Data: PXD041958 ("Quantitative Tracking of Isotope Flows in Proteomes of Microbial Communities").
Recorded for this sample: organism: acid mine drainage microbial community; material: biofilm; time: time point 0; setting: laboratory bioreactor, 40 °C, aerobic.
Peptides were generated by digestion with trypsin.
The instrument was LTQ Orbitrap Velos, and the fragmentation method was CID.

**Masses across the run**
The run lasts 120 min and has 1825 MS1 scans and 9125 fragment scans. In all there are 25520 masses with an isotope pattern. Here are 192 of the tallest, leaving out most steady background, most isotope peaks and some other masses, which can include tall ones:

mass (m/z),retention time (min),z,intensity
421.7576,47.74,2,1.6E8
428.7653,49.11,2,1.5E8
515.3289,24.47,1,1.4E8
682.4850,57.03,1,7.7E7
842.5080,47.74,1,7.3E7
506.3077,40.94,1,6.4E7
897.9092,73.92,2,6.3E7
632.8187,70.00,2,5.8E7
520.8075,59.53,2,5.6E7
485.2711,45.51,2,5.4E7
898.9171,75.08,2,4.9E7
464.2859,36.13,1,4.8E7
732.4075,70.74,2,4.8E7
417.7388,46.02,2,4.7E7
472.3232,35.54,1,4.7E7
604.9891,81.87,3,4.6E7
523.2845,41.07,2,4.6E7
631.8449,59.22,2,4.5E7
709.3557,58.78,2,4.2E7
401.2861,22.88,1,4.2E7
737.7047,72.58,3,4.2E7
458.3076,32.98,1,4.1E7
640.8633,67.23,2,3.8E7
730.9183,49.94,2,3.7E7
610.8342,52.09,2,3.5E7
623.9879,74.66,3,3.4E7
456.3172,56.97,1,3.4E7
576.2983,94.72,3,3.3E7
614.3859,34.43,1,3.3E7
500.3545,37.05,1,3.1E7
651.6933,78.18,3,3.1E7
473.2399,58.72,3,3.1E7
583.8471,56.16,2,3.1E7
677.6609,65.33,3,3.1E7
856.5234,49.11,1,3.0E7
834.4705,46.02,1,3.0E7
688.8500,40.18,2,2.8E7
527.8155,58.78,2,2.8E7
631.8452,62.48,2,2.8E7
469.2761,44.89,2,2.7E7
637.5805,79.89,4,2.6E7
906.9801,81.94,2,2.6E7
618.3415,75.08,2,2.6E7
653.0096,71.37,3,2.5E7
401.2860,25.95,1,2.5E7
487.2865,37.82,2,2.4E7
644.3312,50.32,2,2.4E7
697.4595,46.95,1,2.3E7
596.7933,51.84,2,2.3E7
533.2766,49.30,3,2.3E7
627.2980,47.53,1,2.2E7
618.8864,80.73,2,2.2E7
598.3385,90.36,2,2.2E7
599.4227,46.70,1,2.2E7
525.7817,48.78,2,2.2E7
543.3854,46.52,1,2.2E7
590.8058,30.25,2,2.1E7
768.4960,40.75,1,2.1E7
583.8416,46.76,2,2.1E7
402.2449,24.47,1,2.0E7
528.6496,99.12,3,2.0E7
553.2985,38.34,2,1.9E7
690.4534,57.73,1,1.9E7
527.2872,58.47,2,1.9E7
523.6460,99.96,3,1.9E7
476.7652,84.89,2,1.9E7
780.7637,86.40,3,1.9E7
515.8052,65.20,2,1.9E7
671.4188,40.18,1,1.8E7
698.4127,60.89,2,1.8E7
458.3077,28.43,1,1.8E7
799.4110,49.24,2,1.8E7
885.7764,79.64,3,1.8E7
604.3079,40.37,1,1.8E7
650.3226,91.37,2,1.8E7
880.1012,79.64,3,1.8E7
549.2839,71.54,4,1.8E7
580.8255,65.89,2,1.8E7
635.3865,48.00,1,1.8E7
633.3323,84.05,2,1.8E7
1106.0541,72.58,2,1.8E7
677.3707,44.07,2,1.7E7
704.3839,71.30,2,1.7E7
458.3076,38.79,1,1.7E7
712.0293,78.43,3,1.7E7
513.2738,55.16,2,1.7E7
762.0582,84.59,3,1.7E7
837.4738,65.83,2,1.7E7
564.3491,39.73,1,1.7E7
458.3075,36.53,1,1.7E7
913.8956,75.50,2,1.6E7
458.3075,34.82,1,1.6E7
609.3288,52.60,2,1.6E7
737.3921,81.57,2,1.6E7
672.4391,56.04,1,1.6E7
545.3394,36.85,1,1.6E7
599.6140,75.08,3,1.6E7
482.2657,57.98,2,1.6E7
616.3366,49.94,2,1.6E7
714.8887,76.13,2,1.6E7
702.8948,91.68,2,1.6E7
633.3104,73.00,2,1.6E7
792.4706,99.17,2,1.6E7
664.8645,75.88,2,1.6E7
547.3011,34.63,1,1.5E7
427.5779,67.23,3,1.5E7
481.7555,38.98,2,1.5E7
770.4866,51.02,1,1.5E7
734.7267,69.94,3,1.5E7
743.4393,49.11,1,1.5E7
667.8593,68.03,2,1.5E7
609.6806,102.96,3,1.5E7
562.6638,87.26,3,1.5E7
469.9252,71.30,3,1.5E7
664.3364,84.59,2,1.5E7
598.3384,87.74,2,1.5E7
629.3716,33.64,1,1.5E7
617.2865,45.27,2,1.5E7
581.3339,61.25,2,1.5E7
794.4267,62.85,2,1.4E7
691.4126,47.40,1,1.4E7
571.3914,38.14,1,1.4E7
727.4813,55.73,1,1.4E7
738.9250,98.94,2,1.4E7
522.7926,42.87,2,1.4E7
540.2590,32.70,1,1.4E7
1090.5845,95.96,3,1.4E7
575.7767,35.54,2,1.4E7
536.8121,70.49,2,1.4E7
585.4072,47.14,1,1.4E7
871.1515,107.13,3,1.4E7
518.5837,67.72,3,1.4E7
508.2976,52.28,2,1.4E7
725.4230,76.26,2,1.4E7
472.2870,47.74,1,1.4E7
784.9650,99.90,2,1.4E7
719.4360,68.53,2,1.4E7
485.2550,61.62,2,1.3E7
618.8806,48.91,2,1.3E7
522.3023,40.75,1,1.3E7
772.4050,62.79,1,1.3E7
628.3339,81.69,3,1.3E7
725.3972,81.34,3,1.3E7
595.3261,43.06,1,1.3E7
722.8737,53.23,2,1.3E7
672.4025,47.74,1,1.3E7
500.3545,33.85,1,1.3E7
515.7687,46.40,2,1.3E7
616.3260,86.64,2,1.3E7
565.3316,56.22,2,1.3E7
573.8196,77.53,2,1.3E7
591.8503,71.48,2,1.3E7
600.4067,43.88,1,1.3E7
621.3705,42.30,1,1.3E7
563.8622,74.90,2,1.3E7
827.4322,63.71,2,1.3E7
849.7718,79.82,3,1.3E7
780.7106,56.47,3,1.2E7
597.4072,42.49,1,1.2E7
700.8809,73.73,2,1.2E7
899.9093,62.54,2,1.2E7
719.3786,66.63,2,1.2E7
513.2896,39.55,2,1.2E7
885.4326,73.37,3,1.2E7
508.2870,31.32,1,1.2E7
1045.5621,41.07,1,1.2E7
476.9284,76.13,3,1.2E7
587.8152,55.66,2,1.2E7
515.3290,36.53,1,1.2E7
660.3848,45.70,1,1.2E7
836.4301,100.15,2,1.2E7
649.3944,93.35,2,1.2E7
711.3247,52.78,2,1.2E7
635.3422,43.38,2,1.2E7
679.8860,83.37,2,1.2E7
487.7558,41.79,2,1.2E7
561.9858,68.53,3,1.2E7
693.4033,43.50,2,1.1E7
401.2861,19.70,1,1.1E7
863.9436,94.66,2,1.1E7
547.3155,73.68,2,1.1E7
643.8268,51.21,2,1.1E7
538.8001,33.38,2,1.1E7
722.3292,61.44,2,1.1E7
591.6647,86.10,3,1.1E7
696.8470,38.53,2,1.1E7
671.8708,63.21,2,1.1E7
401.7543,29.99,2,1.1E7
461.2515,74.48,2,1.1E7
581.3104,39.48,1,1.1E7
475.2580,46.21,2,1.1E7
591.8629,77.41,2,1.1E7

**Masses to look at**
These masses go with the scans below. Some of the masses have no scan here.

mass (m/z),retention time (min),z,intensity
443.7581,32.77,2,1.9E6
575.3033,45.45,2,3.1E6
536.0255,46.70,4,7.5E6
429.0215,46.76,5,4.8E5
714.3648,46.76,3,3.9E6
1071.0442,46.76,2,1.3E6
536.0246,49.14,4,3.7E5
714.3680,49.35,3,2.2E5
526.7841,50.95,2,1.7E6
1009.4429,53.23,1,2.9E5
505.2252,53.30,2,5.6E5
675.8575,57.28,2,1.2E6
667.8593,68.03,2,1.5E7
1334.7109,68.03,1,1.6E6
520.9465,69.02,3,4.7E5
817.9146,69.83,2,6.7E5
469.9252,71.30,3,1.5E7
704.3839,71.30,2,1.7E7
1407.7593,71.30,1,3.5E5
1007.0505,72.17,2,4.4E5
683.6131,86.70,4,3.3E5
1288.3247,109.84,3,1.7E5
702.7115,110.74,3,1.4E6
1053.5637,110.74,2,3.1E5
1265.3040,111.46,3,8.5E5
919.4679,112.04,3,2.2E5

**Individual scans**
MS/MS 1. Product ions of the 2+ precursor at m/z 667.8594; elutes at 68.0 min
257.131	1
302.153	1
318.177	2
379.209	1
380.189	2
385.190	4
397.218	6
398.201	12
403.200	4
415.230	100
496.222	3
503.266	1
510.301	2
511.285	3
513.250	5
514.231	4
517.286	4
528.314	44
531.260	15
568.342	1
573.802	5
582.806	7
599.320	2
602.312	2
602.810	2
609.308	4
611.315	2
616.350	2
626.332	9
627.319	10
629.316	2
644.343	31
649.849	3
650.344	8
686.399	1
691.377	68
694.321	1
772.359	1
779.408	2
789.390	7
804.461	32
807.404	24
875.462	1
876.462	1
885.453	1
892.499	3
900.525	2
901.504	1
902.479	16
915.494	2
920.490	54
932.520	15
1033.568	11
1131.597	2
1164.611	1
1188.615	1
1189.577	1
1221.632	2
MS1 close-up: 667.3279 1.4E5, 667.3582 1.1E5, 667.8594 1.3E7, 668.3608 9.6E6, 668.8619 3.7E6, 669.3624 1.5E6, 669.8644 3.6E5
Candidates:
1) IGMTQIYLPNGK | 0.99
Ion assignments: b(3) (302.153); y(3) (318.177); b(4)-H2O (385.190); y(4)-H2O (397.218); y(4)-NH3 (398.201); b(4) (403.200); y(4) (415.230); a(5) (503.266); y(5)-NH3 (511.285); b(5)-H2O (513.250); b(5)-NH3 (514.231); y(9)++ (517.286); y(5) (528.314); b(5) (531.260); y(10)-H2O++ (573.802); y(10)++ (582.806); y(11)-H2O++ (602.312); y(11)-NH3++ (602.810); y(11)++ (611.315); a(6) (616.350); b(6)-H2O (626.332); b(6)-NH3 (627.319); b(6) (644.343); y(6) (691.377); a(7) (779.408); b(7)-H2O (789.390); y(7) (804.461); b(7) (807.404); a(8) (892.499); b(8)-H2O (902.479); y(8)-NH3 (915.494); b(8) (920.490); y(8) (932.520); y(9) (1033.568); y(10) (1164.611); b(11) (1188.615); y(11) (1221.632)

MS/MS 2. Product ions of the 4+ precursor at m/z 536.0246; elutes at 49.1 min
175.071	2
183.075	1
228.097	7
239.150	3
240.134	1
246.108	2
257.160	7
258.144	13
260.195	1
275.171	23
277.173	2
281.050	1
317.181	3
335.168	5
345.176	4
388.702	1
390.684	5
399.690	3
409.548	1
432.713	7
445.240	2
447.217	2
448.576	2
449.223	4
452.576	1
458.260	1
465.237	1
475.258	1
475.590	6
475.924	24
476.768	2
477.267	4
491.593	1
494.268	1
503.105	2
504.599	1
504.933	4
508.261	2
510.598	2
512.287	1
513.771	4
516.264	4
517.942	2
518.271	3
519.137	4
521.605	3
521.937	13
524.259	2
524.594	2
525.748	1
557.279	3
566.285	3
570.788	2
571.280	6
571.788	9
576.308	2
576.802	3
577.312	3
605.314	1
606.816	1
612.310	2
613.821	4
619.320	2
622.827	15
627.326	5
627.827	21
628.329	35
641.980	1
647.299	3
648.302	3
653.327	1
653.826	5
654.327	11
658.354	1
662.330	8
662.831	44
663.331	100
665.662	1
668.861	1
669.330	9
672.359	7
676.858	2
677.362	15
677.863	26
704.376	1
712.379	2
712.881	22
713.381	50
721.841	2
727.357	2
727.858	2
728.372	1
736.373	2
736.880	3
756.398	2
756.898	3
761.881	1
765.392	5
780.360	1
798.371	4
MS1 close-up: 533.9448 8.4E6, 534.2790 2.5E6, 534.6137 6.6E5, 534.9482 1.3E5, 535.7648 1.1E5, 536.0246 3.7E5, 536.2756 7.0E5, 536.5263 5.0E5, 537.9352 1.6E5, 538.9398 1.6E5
Candidates:
1) RVSIDKDN[Deamidated]TTIVEGAGEHAK | 0.95
Ion assignments: b(2)-NH3 (239.150); y(7)++ (335.168); y(8)-H2O++ (390.684); y(8)++ (399.690); b(12)+++ (448.576); y(9)++ (449.223); b(8)++ (465.237); b(13)+++ (491.593); b(14)+++ (510.598); y(15)+++ (524.259); y(15)+++ 13C (524.594); b(10)-H2O++ (557.279); b(10)++ (566.285); y(12)++ (606.816); y(6) (612.310); b(11)-H2O++ (613.821); b(11)++ (622.827); b(18)+++ (641.980); y(19)+++ (662.330); b(19)+++ (665.662); y(7) (669.330); b(12)++ (672.359); y(14)++ (721.841); b(13)-NH3++ (728.372); b(13)++ (736.880); b(14)++ (765.392); y(8)-H2O (780.360); y(8) (798.371)

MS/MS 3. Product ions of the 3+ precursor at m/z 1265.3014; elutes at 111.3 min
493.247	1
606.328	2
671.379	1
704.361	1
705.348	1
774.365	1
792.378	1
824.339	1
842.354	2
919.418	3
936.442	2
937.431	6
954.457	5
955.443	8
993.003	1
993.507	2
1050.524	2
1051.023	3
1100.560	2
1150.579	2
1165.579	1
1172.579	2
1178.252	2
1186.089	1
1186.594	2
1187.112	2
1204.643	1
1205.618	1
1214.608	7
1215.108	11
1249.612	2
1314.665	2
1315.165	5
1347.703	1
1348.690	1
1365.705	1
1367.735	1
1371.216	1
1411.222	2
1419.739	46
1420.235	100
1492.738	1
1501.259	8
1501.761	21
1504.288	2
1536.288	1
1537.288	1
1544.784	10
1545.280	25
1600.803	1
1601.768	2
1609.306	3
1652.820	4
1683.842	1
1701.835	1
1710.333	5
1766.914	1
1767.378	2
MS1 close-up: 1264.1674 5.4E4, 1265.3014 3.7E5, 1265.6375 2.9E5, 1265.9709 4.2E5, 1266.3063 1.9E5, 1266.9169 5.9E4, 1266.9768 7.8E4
Candidates:
1) LFIDSQSYPLLSGATVDYVENLYGSGFAIKN[Deamidated]PNAK isolated at M+1 | 0.10
2) LFIDSQ[Deamidated]SYPLLSGATVDYVENLYGSGFAIKN[Deamidated]PNAK | 0.10
3) LFIDSQ[Deamidated]SYPLLSGATVDYVENLYGSGFAIKNPN[Deamidated]AK | 0.10
4) LFIDSQ[Deamidated]SYPLLSGATVDYVENLYGSGFAIKNPNAK isolated at M+1 | 0.05
Ion assignments under the best match: b(6) (704.361); b(7)-NH3 (774.365); b(8)-H2O (936.442); b(8)-NH3 (937.431); b(8) (954.457); y(18)++ (993.507); y(19)++ (1051.023); y(20)++ (1100.560); y(33)+++ (1178.252); y(22)++ (1186.594); y(12) (1204.643); y(23)++ (1215.108); y(24)-H2O++ (1249.612); y(25)++ (1315.165); b(12)-NH3 (1347.703); y(27)-H2O++ (1411.222); y(27)++ (1420.235); y(28)-H2O++ (1492.738); y(28)++ (1501.761); y(29)-H2O++ (1536.288); y(29)++ (1545.280); y(30)-NH3++ (1600.803); y(30)++ (1609.306); y(31)++ (1652.820); y(32)-NH3++ (1701.835); y(32)++ (1710.333)

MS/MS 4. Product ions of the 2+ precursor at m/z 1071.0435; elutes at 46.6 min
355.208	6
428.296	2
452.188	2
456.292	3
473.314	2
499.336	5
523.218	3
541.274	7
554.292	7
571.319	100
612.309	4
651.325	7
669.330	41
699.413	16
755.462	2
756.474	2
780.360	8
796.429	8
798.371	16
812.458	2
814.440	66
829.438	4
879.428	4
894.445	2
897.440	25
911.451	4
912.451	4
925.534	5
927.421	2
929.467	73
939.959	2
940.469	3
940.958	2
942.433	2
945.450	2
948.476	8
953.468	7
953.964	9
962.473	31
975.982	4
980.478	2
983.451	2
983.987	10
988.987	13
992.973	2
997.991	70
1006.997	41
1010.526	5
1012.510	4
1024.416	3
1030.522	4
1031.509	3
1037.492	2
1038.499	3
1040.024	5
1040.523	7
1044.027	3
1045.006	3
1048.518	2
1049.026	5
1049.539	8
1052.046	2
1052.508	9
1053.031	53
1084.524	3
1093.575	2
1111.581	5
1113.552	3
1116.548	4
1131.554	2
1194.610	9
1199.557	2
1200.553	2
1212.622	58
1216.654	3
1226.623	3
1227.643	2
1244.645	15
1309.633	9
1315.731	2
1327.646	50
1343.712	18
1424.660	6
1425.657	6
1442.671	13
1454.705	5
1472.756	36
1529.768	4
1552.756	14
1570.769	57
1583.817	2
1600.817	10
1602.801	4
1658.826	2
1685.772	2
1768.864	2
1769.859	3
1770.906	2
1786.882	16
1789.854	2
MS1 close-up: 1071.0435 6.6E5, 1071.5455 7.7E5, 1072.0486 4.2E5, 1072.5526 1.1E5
The same neutral mass as scan 2, in a different charge state, but 3 min earlier. The peaks in common include that scan's y(6), y(7) and y(8).
Candidates:
1) RVSIDKDN[Deamidated]TTIVEGAGEHAK | 0.99
Ion assignments: y(3) (355.208); a(4) (428.296); b(4) (456.292); y(5) (541.274); b(5)-NH3 (554.292); b(5) (571.319); y(6) (612.309); y(7)-H2O (651.325); y(7) (669.330); b(6) (699.413); y(8)-H2O (780.360); b(7)-H2O (796.429); y(8) (798.371); b(7) (814.440); y(9)-H2O (879.428); y(9) (897.440); b(8)-H2O (911.451); b(8)-H2O 13C (912.451); b(8) (929.467); b(18)-H2O++ (953.468); b(18)-NH3++ (953.964); b(18)++ (962.473); y(19)-H2O++ (983.987); b(19)-H2O++ (988.987); b(19)++ (997.991); y(10) (1010.526); b(9)-H2O (1012.510); b(9) (1030.522); y(11) (1111.581); b(10)-H2O (1113.552); b(10) (1131.554); y(12)-H2O (1194.610); y(12) (1212.622); a(11) (1216.654); b(11) (1244.645); y(13)-H2O (1309.633); y(13) (1327.646); b(12) (1343.712); y(14)-H2O (1424.660); y(14)-NH3 (1425.657); y(14) (1442.671); b(13) (1472.756); b(14) (1529.768); y(15)-H2O (1552.756); y(15) (1570.769); b(15) (1600.817); b(17)-H2O (1768.864); b(17)-NH3 (1769.859); b(17) (1786.882)

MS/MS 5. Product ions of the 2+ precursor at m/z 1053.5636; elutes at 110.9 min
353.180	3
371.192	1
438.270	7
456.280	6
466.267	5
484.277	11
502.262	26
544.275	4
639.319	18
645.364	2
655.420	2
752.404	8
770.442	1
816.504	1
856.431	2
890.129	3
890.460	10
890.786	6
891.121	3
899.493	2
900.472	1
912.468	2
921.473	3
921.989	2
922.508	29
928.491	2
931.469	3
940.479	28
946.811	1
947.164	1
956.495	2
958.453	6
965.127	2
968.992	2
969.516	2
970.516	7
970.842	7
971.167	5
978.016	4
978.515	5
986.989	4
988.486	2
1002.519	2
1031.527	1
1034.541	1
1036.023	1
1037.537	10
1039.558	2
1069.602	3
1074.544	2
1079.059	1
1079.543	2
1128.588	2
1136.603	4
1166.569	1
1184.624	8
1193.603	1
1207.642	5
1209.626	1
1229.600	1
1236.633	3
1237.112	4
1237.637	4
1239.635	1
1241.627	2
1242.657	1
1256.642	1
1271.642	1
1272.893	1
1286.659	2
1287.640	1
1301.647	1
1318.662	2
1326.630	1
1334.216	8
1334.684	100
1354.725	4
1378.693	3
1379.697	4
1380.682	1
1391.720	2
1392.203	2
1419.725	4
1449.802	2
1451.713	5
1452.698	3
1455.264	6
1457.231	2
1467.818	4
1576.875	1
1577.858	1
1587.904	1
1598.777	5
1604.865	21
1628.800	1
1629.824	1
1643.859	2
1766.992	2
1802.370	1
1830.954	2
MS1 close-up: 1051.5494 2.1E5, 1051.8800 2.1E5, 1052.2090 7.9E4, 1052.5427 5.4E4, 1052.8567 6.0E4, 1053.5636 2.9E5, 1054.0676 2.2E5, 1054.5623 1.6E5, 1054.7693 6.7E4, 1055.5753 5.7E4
Candidates:
1) LLPALFDQ[Deamidated]AVDGLLHPETR | 0.99
Ion assignments: y(4) (502.262); int PALFD (544.275); y(5) (639.319); b(6) (655.420); y(6) (752.404); b(7) (770.442); y(15)++ (856.431); b(8) (899.493); y(8) (922.508); y(17)-H2O++ (931.469); y(17)++ (940.479); b(9) (970.516); y(9) (1037.537); b(10) (1069.602); y(10) (1136.603); b(11) (1184.624); y(11) (1207.642); b(12) (1241.627); y(12)-H2O (1318.662); b(13) (1354.725); b(14)-H2O (1449.802); y(13) (1451.713); b(14) (1467.818); a(15) (1576.875); y(14) (1598.777); b(15) (1604.865); b(17) (1830.954)

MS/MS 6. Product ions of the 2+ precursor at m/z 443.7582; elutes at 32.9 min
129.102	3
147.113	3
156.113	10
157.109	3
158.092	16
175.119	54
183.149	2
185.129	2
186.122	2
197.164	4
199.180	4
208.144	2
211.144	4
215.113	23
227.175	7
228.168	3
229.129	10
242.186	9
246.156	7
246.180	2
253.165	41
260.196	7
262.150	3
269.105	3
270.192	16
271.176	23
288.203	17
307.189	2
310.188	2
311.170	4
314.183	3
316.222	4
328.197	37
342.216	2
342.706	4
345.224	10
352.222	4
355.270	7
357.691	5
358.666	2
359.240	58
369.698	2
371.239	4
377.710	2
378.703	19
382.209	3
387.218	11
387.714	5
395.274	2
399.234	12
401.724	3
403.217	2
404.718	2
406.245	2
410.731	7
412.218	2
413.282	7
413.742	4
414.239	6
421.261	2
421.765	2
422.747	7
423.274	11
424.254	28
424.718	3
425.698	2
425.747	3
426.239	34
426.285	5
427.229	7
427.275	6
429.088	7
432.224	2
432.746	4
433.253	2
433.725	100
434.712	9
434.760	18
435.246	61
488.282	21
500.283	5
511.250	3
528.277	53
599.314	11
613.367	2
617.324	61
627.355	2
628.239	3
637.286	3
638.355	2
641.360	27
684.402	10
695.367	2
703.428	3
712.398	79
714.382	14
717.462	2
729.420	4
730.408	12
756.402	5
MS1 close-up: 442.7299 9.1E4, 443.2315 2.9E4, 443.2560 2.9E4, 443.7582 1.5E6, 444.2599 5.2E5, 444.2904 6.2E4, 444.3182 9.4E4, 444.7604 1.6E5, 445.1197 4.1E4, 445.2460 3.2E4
Candidates:
1) LREEIAR | 0.50
2) LREELAR | 0.50
Ion assignments under the best match: y(1)-H2O (157.109); y(1)-NH3 (158.092); y(1) (175.119); int IA (185.129); y(2)-NH3 (229.129); y(2) (246.156); b(2)-NH3 (253.165); b(2) (270.192); y(3)-NH3 (342.216); y(3) (359.240); a(3) (371.239); y(6)-NH3++ (378.703); b(3)-NH3 (382.209); y(6)++ (387.218); b(3) (399.234); precursor-NH3++ (435.246); y(4) (488.282); a(4) (500.283); b(4)-NH3 (511.250); b(4) (528.277); y(5)-H2O (599.314); a(5) (613.367); y(5) (617.324); b(5) (641.360); a(6) (684.402); b(6)-NH3 (695.367); b(6) (712.398); y(6)-NH3 (756.402)

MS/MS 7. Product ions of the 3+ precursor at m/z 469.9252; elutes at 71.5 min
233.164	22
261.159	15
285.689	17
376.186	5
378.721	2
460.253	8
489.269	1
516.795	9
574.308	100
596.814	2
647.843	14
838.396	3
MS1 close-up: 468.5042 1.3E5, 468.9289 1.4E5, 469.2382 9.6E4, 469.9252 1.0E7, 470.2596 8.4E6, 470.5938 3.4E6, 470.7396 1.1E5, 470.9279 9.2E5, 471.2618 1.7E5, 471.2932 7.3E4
Candidates:
1) LFDLYAN[Deamidated]VRPAK | 0.98
Ion assignments: a(2) (233.164); b(2) (261.159); y(5)++ (285.689); b(3) (376.186); y(7)++ (378.721); y(8)++ (460.253); b(4) (489.269); y(9)++ (516.795); y(10)++ (574.308); y(11)++ (647.843); b(7) (838.396)

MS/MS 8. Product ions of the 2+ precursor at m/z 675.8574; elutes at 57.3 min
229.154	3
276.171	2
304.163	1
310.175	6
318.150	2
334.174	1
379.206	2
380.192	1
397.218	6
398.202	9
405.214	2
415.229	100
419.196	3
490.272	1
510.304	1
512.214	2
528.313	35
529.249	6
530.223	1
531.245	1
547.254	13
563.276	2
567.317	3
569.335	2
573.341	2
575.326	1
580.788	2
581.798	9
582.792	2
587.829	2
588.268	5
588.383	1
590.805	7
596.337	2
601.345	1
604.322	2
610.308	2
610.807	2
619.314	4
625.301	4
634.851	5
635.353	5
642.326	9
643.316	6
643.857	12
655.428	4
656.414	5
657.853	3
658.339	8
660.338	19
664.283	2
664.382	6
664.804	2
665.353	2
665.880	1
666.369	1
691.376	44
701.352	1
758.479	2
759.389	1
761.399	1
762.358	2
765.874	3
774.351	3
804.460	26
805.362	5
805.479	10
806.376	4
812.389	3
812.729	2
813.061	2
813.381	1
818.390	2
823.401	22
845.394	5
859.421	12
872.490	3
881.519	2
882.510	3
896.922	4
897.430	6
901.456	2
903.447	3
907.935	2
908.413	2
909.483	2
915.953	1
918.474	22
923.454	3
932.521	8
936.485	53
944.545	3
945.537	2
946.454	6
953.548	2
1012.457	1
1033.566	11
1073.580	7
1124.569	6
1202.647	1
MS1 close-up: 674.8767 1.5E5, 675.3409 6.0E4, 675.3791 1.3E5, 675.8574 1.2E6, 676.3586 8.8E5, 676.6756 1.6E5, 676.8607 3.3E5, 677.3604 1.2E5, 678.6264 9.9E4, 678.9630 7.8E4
Relative to scan 1, this peptide measures about 16.00 Da heavier. Recurring here: scan 1's y(4), y(5), y(6), y(7), y(8) and y(9). Shifted by that mass: scan 1's b(3) to 318.150, b(4) to 419.196, b(5) to 547.254, b(6) to 660.338, b(7) to 823.401.
Candidates:
1) IGM[Oxidation]TQIYLPNGK | 0.99
Ion assignments: b(3) (318.150); y(4)-H2O (397.218); y(4)-NH3 (398.202); int QIY (405.214); y(4) (415.229); b(4) (419.196); y(5) (528.313); b(5)-NH3 (530.223); b(5) (547.254); y(10)-H2O++ (581.798); y(10)++ (590.805); b(6)-CH4SO (596.337); y(11)-H2O++ (610.308); y(11)-NH3++ (610.807); y(11)++ (619.314); b(6)-H2O (642.326); b(6)-NH3 (643.316); precursor-CH4SO++ (643.857); b(6) (660.338); y(6) (691.376); y(7) (804.460); b(7)-NH3 (806.376); b(7) (823.401); b(8)-CH4SO (872.490); b(8)-H2O (918.474); y(8) (932.521); b(8) (936.485); y(9) (1033.566)

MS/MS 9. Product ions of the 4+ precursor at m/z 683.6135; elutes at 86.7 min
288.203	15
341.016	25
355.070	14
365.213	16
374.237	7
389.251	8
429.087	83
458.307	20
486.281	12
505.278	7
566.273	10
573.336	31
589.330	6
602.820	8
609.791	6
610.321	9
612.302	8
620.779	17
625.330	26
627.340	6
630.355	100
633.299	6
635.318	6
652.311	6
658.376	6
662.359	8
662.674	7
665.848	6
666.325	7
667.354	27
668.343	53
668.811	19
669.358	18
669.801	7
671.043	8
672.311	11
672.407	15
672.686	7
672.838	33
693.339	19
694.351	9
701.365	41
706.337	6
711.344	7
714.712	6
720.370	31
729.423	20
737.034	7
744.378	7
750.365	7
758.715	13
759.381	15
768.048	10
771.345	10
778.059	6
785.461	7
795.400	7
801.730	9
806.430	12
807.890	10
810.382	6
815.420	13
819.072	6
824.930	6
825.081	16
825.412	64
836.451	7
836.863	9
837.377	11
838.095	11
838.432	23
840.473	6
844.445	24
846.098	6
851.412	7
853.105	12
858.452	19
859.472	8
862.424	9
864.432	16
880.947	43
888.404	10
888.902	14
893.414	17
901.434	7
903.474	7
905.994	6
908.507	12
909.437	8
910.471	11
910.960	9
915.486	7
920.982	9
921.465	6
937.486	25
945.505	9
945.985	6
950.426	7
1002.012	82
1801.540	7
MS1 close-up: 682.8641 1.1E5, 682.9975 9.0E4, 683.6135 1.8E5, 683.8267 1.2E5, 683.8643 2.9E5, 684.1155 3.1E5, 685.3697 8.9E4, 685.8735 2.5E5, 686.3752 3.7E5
Candidates:
1) SLN[Deamidated]AFRGGVISDDRGTILEVGDGIIR | 0.45
Ion assignments: y(2) (288.203); y(7)++ (365.213); y(4) (458.307); y(9)++ (486.281); y(14)+++ (505.278); y(5) (573.336); y(17)+++ (610.321); b(18)+++ (625.330); y(6) (630.355); y(19)+++ (662.359); b(19)+++ (668.343); b(20)+++ (701.365); b(21)+++ (720.370); y(7) (729.423); b(22)+++ (758.715); y(15)-NH3++ (806.430); b(24)+++ (815.420); y(24)+++ (844.445); b(25)+++ (853.105); y(8) (858.452); b(17)++ (880.947); b(9) (903.474); y(17)-H2O++ (905.994); b(18)++ (937.486); b(19)++ (1002.012)

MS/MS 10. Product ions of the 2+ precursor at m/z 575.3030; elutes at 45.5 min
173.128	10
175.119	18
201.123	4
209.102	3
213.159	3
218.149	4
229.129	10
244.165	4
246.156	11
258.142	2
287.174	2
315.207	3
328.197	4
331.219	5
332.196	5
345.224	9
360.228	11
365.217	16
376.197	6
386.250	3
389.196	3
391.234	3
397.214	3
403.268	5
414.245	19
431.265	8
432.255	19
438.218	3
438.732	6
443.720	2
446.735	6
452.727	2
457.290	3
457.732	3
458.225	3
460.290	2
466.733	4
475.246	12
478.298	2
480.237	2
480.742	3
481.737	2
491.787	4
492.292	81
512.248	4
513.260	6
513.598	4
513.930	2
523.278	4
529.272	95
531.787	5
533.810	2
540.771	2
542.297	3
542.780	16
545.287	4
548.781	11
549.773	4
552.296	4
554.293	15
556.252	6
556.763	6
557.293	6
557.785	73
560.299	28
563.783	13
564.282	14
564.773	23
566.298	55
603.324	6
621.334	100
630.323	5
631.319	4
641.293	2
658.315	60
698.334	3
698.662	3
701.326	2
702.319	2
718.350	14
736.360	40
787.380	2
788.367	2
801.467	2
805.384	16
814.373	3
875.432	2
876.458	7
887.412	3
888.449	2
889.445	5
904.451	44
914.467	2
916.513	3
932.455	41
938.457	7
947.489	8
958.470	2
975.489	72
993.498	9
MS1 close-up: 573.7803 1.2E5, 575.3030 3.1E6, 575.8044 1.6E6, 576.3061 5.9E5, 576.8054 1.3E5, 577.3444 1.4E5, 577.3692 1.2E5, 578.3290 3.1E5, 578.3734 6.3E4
Candidates:
1) SLGRDEFVAR | 0.99
Ion assignments: a(2) (173.128); y(1) (175.119); b(2) (201.123); y(2)-NH3 (229.129); y(2) (246.156); b(3) (258.142); y(3)-NH3 (328.197); y(3) (345.224); a(4) (386.250); b(4) (414.245); y(7)-NH3++ (438.218); b(8)-H2O++ (443.720); y(7)++ (446.735); b(8)++ (452.727); y(8)-NH3++ (466.733); y(8)++ (475.246); y(4) (492.292); b(5)-NH3 (512.248); y(9)-NH3++ (523.278); b(5) (529.272); y(9)++ (531.787); precursor-H2O++ (566.298); y(5)-H2O (603.324); y(5) (621.334); a(6) (630.323); b(6)-NH3 (641.293); b(6) (658.315); y(6)-H2O (718.350); y(6) (736.360); b(7) (805.384); y(7)-NH3 (875.432); a(8) (876.458); b(8) (904.451); y(8)-NH3 (932.455); a(9) (947.489); b(9)-NH3 (958.470); b(9) (975.489)

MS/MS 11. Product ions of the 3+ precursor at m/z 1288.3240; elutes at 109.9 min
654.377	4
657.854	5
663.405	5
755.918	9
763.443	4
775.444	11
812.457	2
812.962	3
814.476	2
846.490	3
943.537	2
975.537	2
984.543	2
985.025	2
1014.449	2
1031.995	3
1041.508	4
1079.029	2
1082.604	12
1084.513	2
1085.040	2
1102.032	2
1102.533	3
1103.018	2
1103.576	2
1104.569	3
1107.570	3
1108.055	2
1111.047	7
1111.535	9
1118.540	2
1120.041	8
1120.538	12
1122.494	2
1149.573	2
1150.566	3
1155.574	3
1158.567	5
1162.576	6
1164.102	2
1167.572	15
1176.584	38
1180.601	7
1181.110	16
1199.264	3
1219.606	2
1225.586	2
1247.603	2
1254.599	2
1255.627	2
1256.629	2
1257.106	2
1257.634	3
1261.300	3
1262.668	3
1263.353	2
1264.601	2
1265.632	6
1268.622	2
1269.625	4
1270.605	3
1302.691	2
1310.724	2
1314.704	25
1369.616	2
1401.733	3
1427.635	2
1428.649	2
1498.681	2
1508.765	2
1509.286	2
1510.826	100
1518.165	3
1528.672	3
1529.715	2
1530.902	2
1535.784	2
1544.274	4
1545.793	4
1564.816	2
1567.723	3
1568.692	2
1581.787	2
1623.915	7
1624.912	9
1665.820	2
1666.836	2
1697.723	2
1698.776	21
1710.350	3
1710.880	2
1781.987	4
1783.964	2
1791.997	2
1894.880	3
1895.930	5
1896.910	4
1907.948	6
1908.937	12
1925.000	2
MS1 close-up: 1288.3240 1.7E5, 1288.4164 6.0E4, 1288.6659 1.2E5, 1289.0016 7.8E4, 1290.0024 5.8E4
Candidates:
1) MDIQQMVDEHLSTGLPVSVSAIPVPLEEAPSFGVIR isolated at M+1 | 0.90
Ion assignments: y(12)++ (657.854); y(14)++ (755.918); y(7) (775.444); y(15)++ (812.457); y(15)++ 13C (812.962); y(8) (846.490); y(9) (975.537); y(19)++ (984.543); b(19)-H2O++ (1031.995); y(21)++ (1082.604); b(20)++ (1084.513); y(10) (1104.569); b(21)-H2O++ (1111.047); b(21)-NH3++ (1111.535); b(21)++ (1120.041); b(21)++ 13C (1120.538); b(22)-H2O++ (1167.572); b(22)++ (1176.584); b(24)-H2O++ (1265.632); y(12) (1314.704); b(12) (1427.635); b(12) 13C (1428.649); b(28)++ (1508.765); y(14) (1510.826); b(13) (1528.672); b(29)-NH3++ (1535.784); b(29)++ (1544.274); b(14)-NH3 (1568.692); y(15) (1623.915); y(15) 13C (1624.912); b(15) (1698.776); y(17) (1781.987); b(17) (1894.880)

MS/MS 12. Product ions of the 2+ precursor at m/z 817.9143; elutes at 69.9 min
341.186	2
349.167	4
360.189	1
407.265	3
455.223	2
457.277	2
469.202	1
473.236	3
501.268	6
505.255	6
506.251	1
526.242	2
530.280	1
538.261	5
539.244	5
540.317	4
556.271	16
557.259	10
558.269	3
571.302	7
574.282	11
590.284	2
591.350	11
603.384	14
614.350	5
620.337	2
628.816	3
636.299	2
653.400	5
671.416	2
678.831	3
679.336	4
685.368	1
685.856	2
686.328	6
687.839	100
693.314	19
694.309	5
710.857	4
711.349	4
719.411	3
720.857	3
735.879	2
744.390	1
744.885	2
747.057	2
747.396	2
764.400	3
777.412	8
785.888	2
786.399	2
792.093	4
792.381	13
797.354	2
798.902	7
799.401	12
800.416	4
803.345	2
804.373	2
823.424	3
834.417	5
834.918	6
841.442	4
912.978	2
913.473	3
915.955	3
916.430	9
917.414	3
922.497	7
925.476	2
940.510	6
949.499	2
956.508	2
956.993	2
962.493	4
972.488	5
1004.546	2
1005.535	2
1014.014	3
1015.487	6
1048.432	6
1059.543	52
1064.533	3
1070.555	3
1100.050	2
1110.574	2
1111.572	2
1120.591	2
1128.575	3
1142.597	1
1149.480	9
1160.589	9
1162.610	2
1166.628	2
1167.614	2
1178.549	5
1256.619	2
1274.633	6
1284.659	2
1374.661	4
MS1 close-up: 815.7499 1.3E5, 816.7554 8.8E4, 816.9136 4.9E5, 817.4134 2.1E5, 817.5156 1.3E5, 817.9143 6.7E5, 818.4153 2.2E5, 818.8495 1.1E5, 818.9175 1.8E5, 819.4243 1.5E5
Candidates:
1) SGTLNTPGIVGMGVACR isolated at M+2 | 0.99
Ion assignments: b(4)-H2O (341.186); y(3) (349.167); b(5)-H2O (455.223); b(5) (473.236); y(5) (505.255); y(11)++ (530.280); b(6)-H2O (556.271); b(6)-NH3 (557.259); b(6) (574.282); y(13)-H2O++ (628.816); y(6) (636.299); y(14)-NH3++ (685.856); y(7) (693.314); y(15)-H2O++ (735.879); y(15)++ (744.885); y(16)-H2O++ (764.400); y(8) (792.381); b(9)-H2O (823.424); b(9) (841.442); b(10)-H2O (922.497); b(10) (940.510); y(10) (962.493); y(11) (1059.543); b(12)-H2O (1110.574); b(12)-H2O 13C (1111.572); b(12) (1128.575); y(12) (1160.589); y(13)-H2O (1256.619); y(13) (1274.633); b(14) (1284.659)

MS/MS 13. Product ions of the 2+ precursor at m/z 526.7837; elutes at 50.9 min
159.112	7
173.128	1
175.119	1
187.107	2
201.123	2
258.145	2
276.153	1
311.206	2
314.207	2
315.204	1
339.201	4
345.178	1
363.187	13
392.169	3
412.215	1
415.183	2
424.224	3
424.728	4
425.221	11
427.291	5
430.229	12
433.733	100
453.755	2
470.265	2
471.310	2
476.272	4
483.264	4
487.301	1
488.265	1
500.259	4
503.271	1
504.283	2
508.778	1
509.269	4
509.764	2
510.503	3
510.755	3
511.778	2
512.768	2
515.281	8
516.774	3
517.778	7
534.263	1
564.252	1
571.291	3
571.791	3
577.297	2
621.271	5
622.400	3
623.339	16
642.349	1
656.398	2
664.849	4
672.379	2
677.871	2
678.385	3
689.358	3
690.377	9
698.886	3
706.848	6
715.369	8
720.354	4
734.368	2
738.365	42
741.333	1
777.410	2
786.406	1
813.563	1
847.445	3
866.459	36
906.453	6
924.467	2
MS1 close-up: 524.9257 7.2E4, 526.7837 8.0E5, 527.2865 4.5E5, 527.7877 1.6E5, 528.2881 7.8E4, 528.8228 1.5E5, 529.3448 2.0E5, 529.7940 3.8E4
Candidates:
1) SVKDFISEK | 0.99
Ion assignments: a(2) (159.112); int IS-CO (173.128); b(2) (187.107); int IS (201.123); y(2)-H2O (258.145); y(2) (276.153); b(3) (315.204); y(3)-H2O (345.178); y(3) (363.187); b(4)-H2O (412.215); y(7)-H2O++ (424.728); y(7)-NH3++ (425.221); b(4) (430.229); y(7)++ (433.733); y(4) (476.272); y(8)++ (483.264); int KDFI (504.283); precursor-H2O++ (517.778); b(5) (577.297); y(5) (623.339); b(6) (690.377); y(6)-H2O (720.354); y(6) (738.365); b(7) (777.410); y(7) (866.459); b(8) (906.453)

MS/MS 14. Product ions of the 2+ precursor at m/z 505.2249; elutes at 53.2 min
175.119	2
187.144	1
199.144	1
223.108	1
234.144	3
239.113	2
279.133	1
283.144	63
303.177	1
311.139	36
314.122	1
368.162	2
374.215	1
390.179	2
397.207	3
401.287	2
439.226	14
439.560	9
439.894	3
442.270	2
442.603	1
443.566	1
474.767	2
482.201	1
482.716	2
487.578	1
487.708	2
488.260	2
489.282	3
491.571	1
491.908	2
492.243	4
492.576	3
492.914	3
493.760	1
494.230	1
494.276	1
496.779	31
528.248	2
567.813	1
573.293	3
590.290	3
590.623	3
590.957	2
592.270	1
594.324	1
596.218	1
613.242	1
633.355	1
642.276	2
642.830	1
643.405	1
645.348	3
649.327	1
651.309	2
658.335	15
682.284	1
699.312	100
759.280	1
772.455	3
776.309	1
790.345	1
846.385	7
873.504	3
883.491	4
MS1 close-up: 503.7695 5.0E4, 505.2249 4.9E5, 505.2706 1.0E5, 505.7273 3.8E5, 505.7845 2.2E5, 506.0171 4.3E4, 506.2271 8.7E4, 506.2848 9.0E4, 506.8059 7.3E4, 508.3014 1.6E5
Candidates:
1) YFGNMYSK | 0.99
Ion assignments: y(2) (234.144); a(2) (283.144); b(2) (311.139); b(3) (368.162); y(3) (397.207); b(4) (482.201); y(4) (528.248); b(5)-NH3 (596.218); b(5) (613.242); y(6)-NH3 (682.284); y(6) (699.312); b(6)-NH3 (759.280); b(6) (776.309); y(7) (846.385)

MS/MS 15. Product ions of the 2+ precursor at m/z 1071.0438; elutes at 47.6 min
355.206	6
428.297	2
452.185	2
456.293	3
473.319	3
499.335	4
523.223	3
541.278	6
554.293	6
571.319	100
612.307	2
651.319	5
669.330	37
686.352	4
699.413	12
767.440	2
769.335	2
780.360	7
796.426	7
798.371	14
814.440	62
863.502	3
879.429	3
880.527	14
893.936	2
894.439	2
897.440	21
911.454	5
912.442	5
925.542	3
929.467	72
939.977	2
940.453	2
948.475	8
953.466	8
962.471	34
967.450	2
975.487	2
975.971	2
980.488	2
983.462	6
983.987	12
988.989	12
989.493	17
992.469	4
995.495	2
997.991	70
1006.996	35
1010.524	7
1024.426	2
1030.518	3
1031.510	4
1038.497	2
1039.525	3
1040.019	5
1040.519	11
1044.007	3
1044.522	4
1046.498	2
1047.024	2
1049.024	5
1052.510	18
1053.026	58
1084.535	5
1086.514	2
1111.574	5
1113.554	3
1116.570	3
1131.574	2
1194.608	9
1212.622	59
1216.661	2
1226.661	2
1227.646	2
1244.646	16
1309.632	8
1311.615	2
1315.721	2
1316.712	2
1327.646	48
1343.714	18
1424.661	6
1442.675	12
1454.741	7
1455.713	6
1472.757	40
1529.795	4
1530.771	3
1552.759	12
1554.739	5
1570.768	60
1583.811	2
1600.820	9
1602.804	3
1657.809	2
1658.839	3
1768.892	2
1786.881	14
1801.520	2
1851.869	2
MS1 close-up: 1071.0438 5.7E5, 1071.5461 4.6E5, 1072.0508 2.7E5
Same precursor as scan 4. The peaks in common include scan 4's y(8), y(9), y(10), y(11), y(12), y(13), y(14) and y(15).
Candidates:
1) RVSIDKDN[Deamidated]TTIVEGAGEHAK | 0.99
Ion assignments: y(3) (355.206); a(4) (428.297); b(4) (456.293); b(5)-NH3 (554.293); b(5) (571.319); y(6) (612.307); y(7)-H2O (651.319); y(7) (669.330); b(6) (699.413); y(8)-H2O (780.360); b(7)-H2O (796.426); y(8) (798.371); b(7) (814.440); y(9)-H2O (879.429); b(17)++ (893.936); b(17)++ 13C (894.439); y(9) (897.440); b(8)-H2O (911.454); b(8)-NH3 (912.442); b(8) (929.467); b(18)-H2O++ (953.466); b(18)++ (962.471); y(19)-H2O++ (983.987); b(19)-H2O++ (988.989); b(19)-H2O++ 13C (989.493); b(19)++ (997.991); y(10) (1010.524); b(9) (1030.518); y(11) (1111.574); b(10)-H2O (1113.554); y(12)-H2O (1194.608); y(12) (1212.622); b(11) (1244.646); y(13)-H2O (1309.632); a(12) (1315.721); y(13) (1327.646); b(12) (1343.714); y(14)-H2O (1424.661); y(14) (1442.675); b(13)-H2O (1454.741); b(13) (1472.757); y(15)-H2O (1552.759); y(15) (1570.768); b(15) (1600.820); b(17) (1786.881)

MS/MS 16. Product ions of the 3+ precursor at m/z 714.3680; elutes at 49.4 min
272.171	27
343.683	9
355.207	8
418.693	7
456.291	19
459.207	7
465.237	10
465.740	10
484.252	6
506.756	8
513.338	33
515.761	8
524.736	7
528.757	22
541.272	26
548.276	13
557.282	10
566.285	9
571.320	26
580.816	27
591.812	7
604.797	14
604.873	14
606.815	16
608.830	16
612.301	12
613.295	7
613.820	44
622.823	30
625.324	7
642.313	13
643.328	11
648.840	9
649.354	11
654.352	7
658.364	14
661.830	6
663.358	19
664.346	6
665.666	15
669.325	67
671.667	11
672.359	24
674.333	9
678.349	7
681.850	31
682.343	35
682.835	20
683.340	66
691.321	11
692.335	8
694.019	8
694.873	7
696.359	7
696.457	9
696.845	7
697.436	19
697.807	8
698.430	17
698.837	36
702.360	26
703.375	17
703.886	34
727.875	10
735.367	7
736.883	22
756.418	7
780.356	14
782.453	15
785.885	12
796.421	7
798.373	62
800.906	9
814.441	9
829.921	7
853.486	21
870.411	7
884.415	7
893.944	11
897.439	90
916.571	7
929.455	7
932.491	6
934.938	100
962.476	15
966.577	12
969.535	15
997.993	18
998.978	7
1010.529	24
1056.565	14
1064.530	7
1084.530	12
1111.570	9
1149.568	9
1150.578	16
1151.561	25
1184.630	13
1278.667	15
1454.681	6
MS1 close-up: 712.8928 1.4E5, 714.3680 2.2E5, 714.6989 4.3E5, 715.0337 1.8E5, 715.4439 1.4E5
The same neutral mass as scan 15, in a different charge state, but 2 min later. Shared peaks include scan 15's b(19)++, y(3), y(6), y(7), y(8), y(9), y(10) and y(11).
Candidates:
1) RVSIDKDN[Deamidated]TTIVEGAGEHAK | 0.99
Ion assignments: y(3) (355.207); b(4) (456.291); b(8)++ (465.237); b(8)++ 13C (465.740); y(4) (484.252); b(9)-H2O++ (506.756); b(9)++ (515.761); y(5) (541.272); b(10)-H2O++ (557.282); b(10)++ (566.285); b(5) (571.320); y(12)++ (606.815); y(6) (612.301); b(11)-H2O++ (613.820); b(11)++ (622.823); b(12)-H2O++ (663.358); y(7) (669.325); b(12)++ (672.359); b(13)-H2O++ (727.875); b(13)++ (736.883); y(8)-H2O (780.356); y(15)++ (785.885); b(7)-H2O (796.421); y(8) (798.373); b(15)++ (800.906); b(7) (814.441); b(17)++ (893.944); y(9) (897.439); b(8) (929.455); y(18)-NH3++ (934.938); b(18)++ (962.476); b(19)++ (997.993); y(10) (1010.529); y(11) (1111.570)

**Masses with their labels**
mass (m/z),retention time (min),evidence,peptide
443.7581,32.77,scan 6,LREEIAR (I or L uncertain)
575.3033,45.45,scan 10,SLGRDEFVAR
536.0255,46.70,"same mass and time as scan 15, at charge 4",RVSIDKDN[Deamidated]TTIVEGAGEHAK
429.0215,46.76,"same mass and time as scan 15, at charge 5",RVSIDKDN[Deamidated]TTIVEGAGEHAK
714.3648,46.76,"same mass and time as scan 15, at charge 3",RVSIDKDN[Deamidated]TTIVEGAGEHAK
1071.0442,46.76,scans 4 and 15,RVSIDKDN[Deamidated]TTIVEGAGEHAK
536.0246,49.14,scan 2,RVSIDKDN[Deamidated]TTIVEGAGEHAK
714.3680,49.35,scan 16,RVSIDKDN[Deamidated]TTIVEGAGEHAK
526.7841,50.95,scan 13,SVKDFISEK
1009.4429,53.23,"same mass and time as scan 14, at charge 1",YFGNMYSK
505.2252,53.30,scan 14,YFGNMYSK
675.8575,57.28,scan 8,IGM[Oxidation]TQIYLPNGK
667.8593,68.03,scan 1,IGMTQIYLPNGK
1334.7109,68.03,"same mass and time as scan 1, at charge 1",IGMTQIYLPNGK
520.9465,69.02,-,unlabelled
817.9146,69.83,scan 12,SGTLNTPGIVGMGVACR isolated at M+2
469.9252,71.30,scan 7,LFDLYAN[Deamidated]VRPAK
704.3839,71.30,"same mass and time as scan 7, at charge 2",LFDLYAN[Deamidated]VRPAK
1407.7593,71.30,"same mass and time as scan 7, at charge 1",LFDLYAN[Deamidated]VRPAK
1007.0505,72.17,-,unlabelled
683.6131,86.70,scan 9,SLN[Deamidated]AFRGGVISDDRGTILEVGDGIIR (only a guess)
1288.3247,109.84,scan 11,MDIQQMVDEHLSTGLPVSVSAIPVPLEEAPSFGVIR isolated at M+1
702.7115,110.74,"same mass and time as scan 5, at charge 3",LLPALFDQ[Deamidated]AVDGLLHPETR
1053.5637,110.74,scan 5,LLPALFDQ[Deamidated]AVDGLLHPETR
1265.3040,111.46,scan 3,LFIDSQSYPLLSGATVDYVENLYGSGFAIKN[Deamidated]PNAK isolated at M+1 (only a guess)
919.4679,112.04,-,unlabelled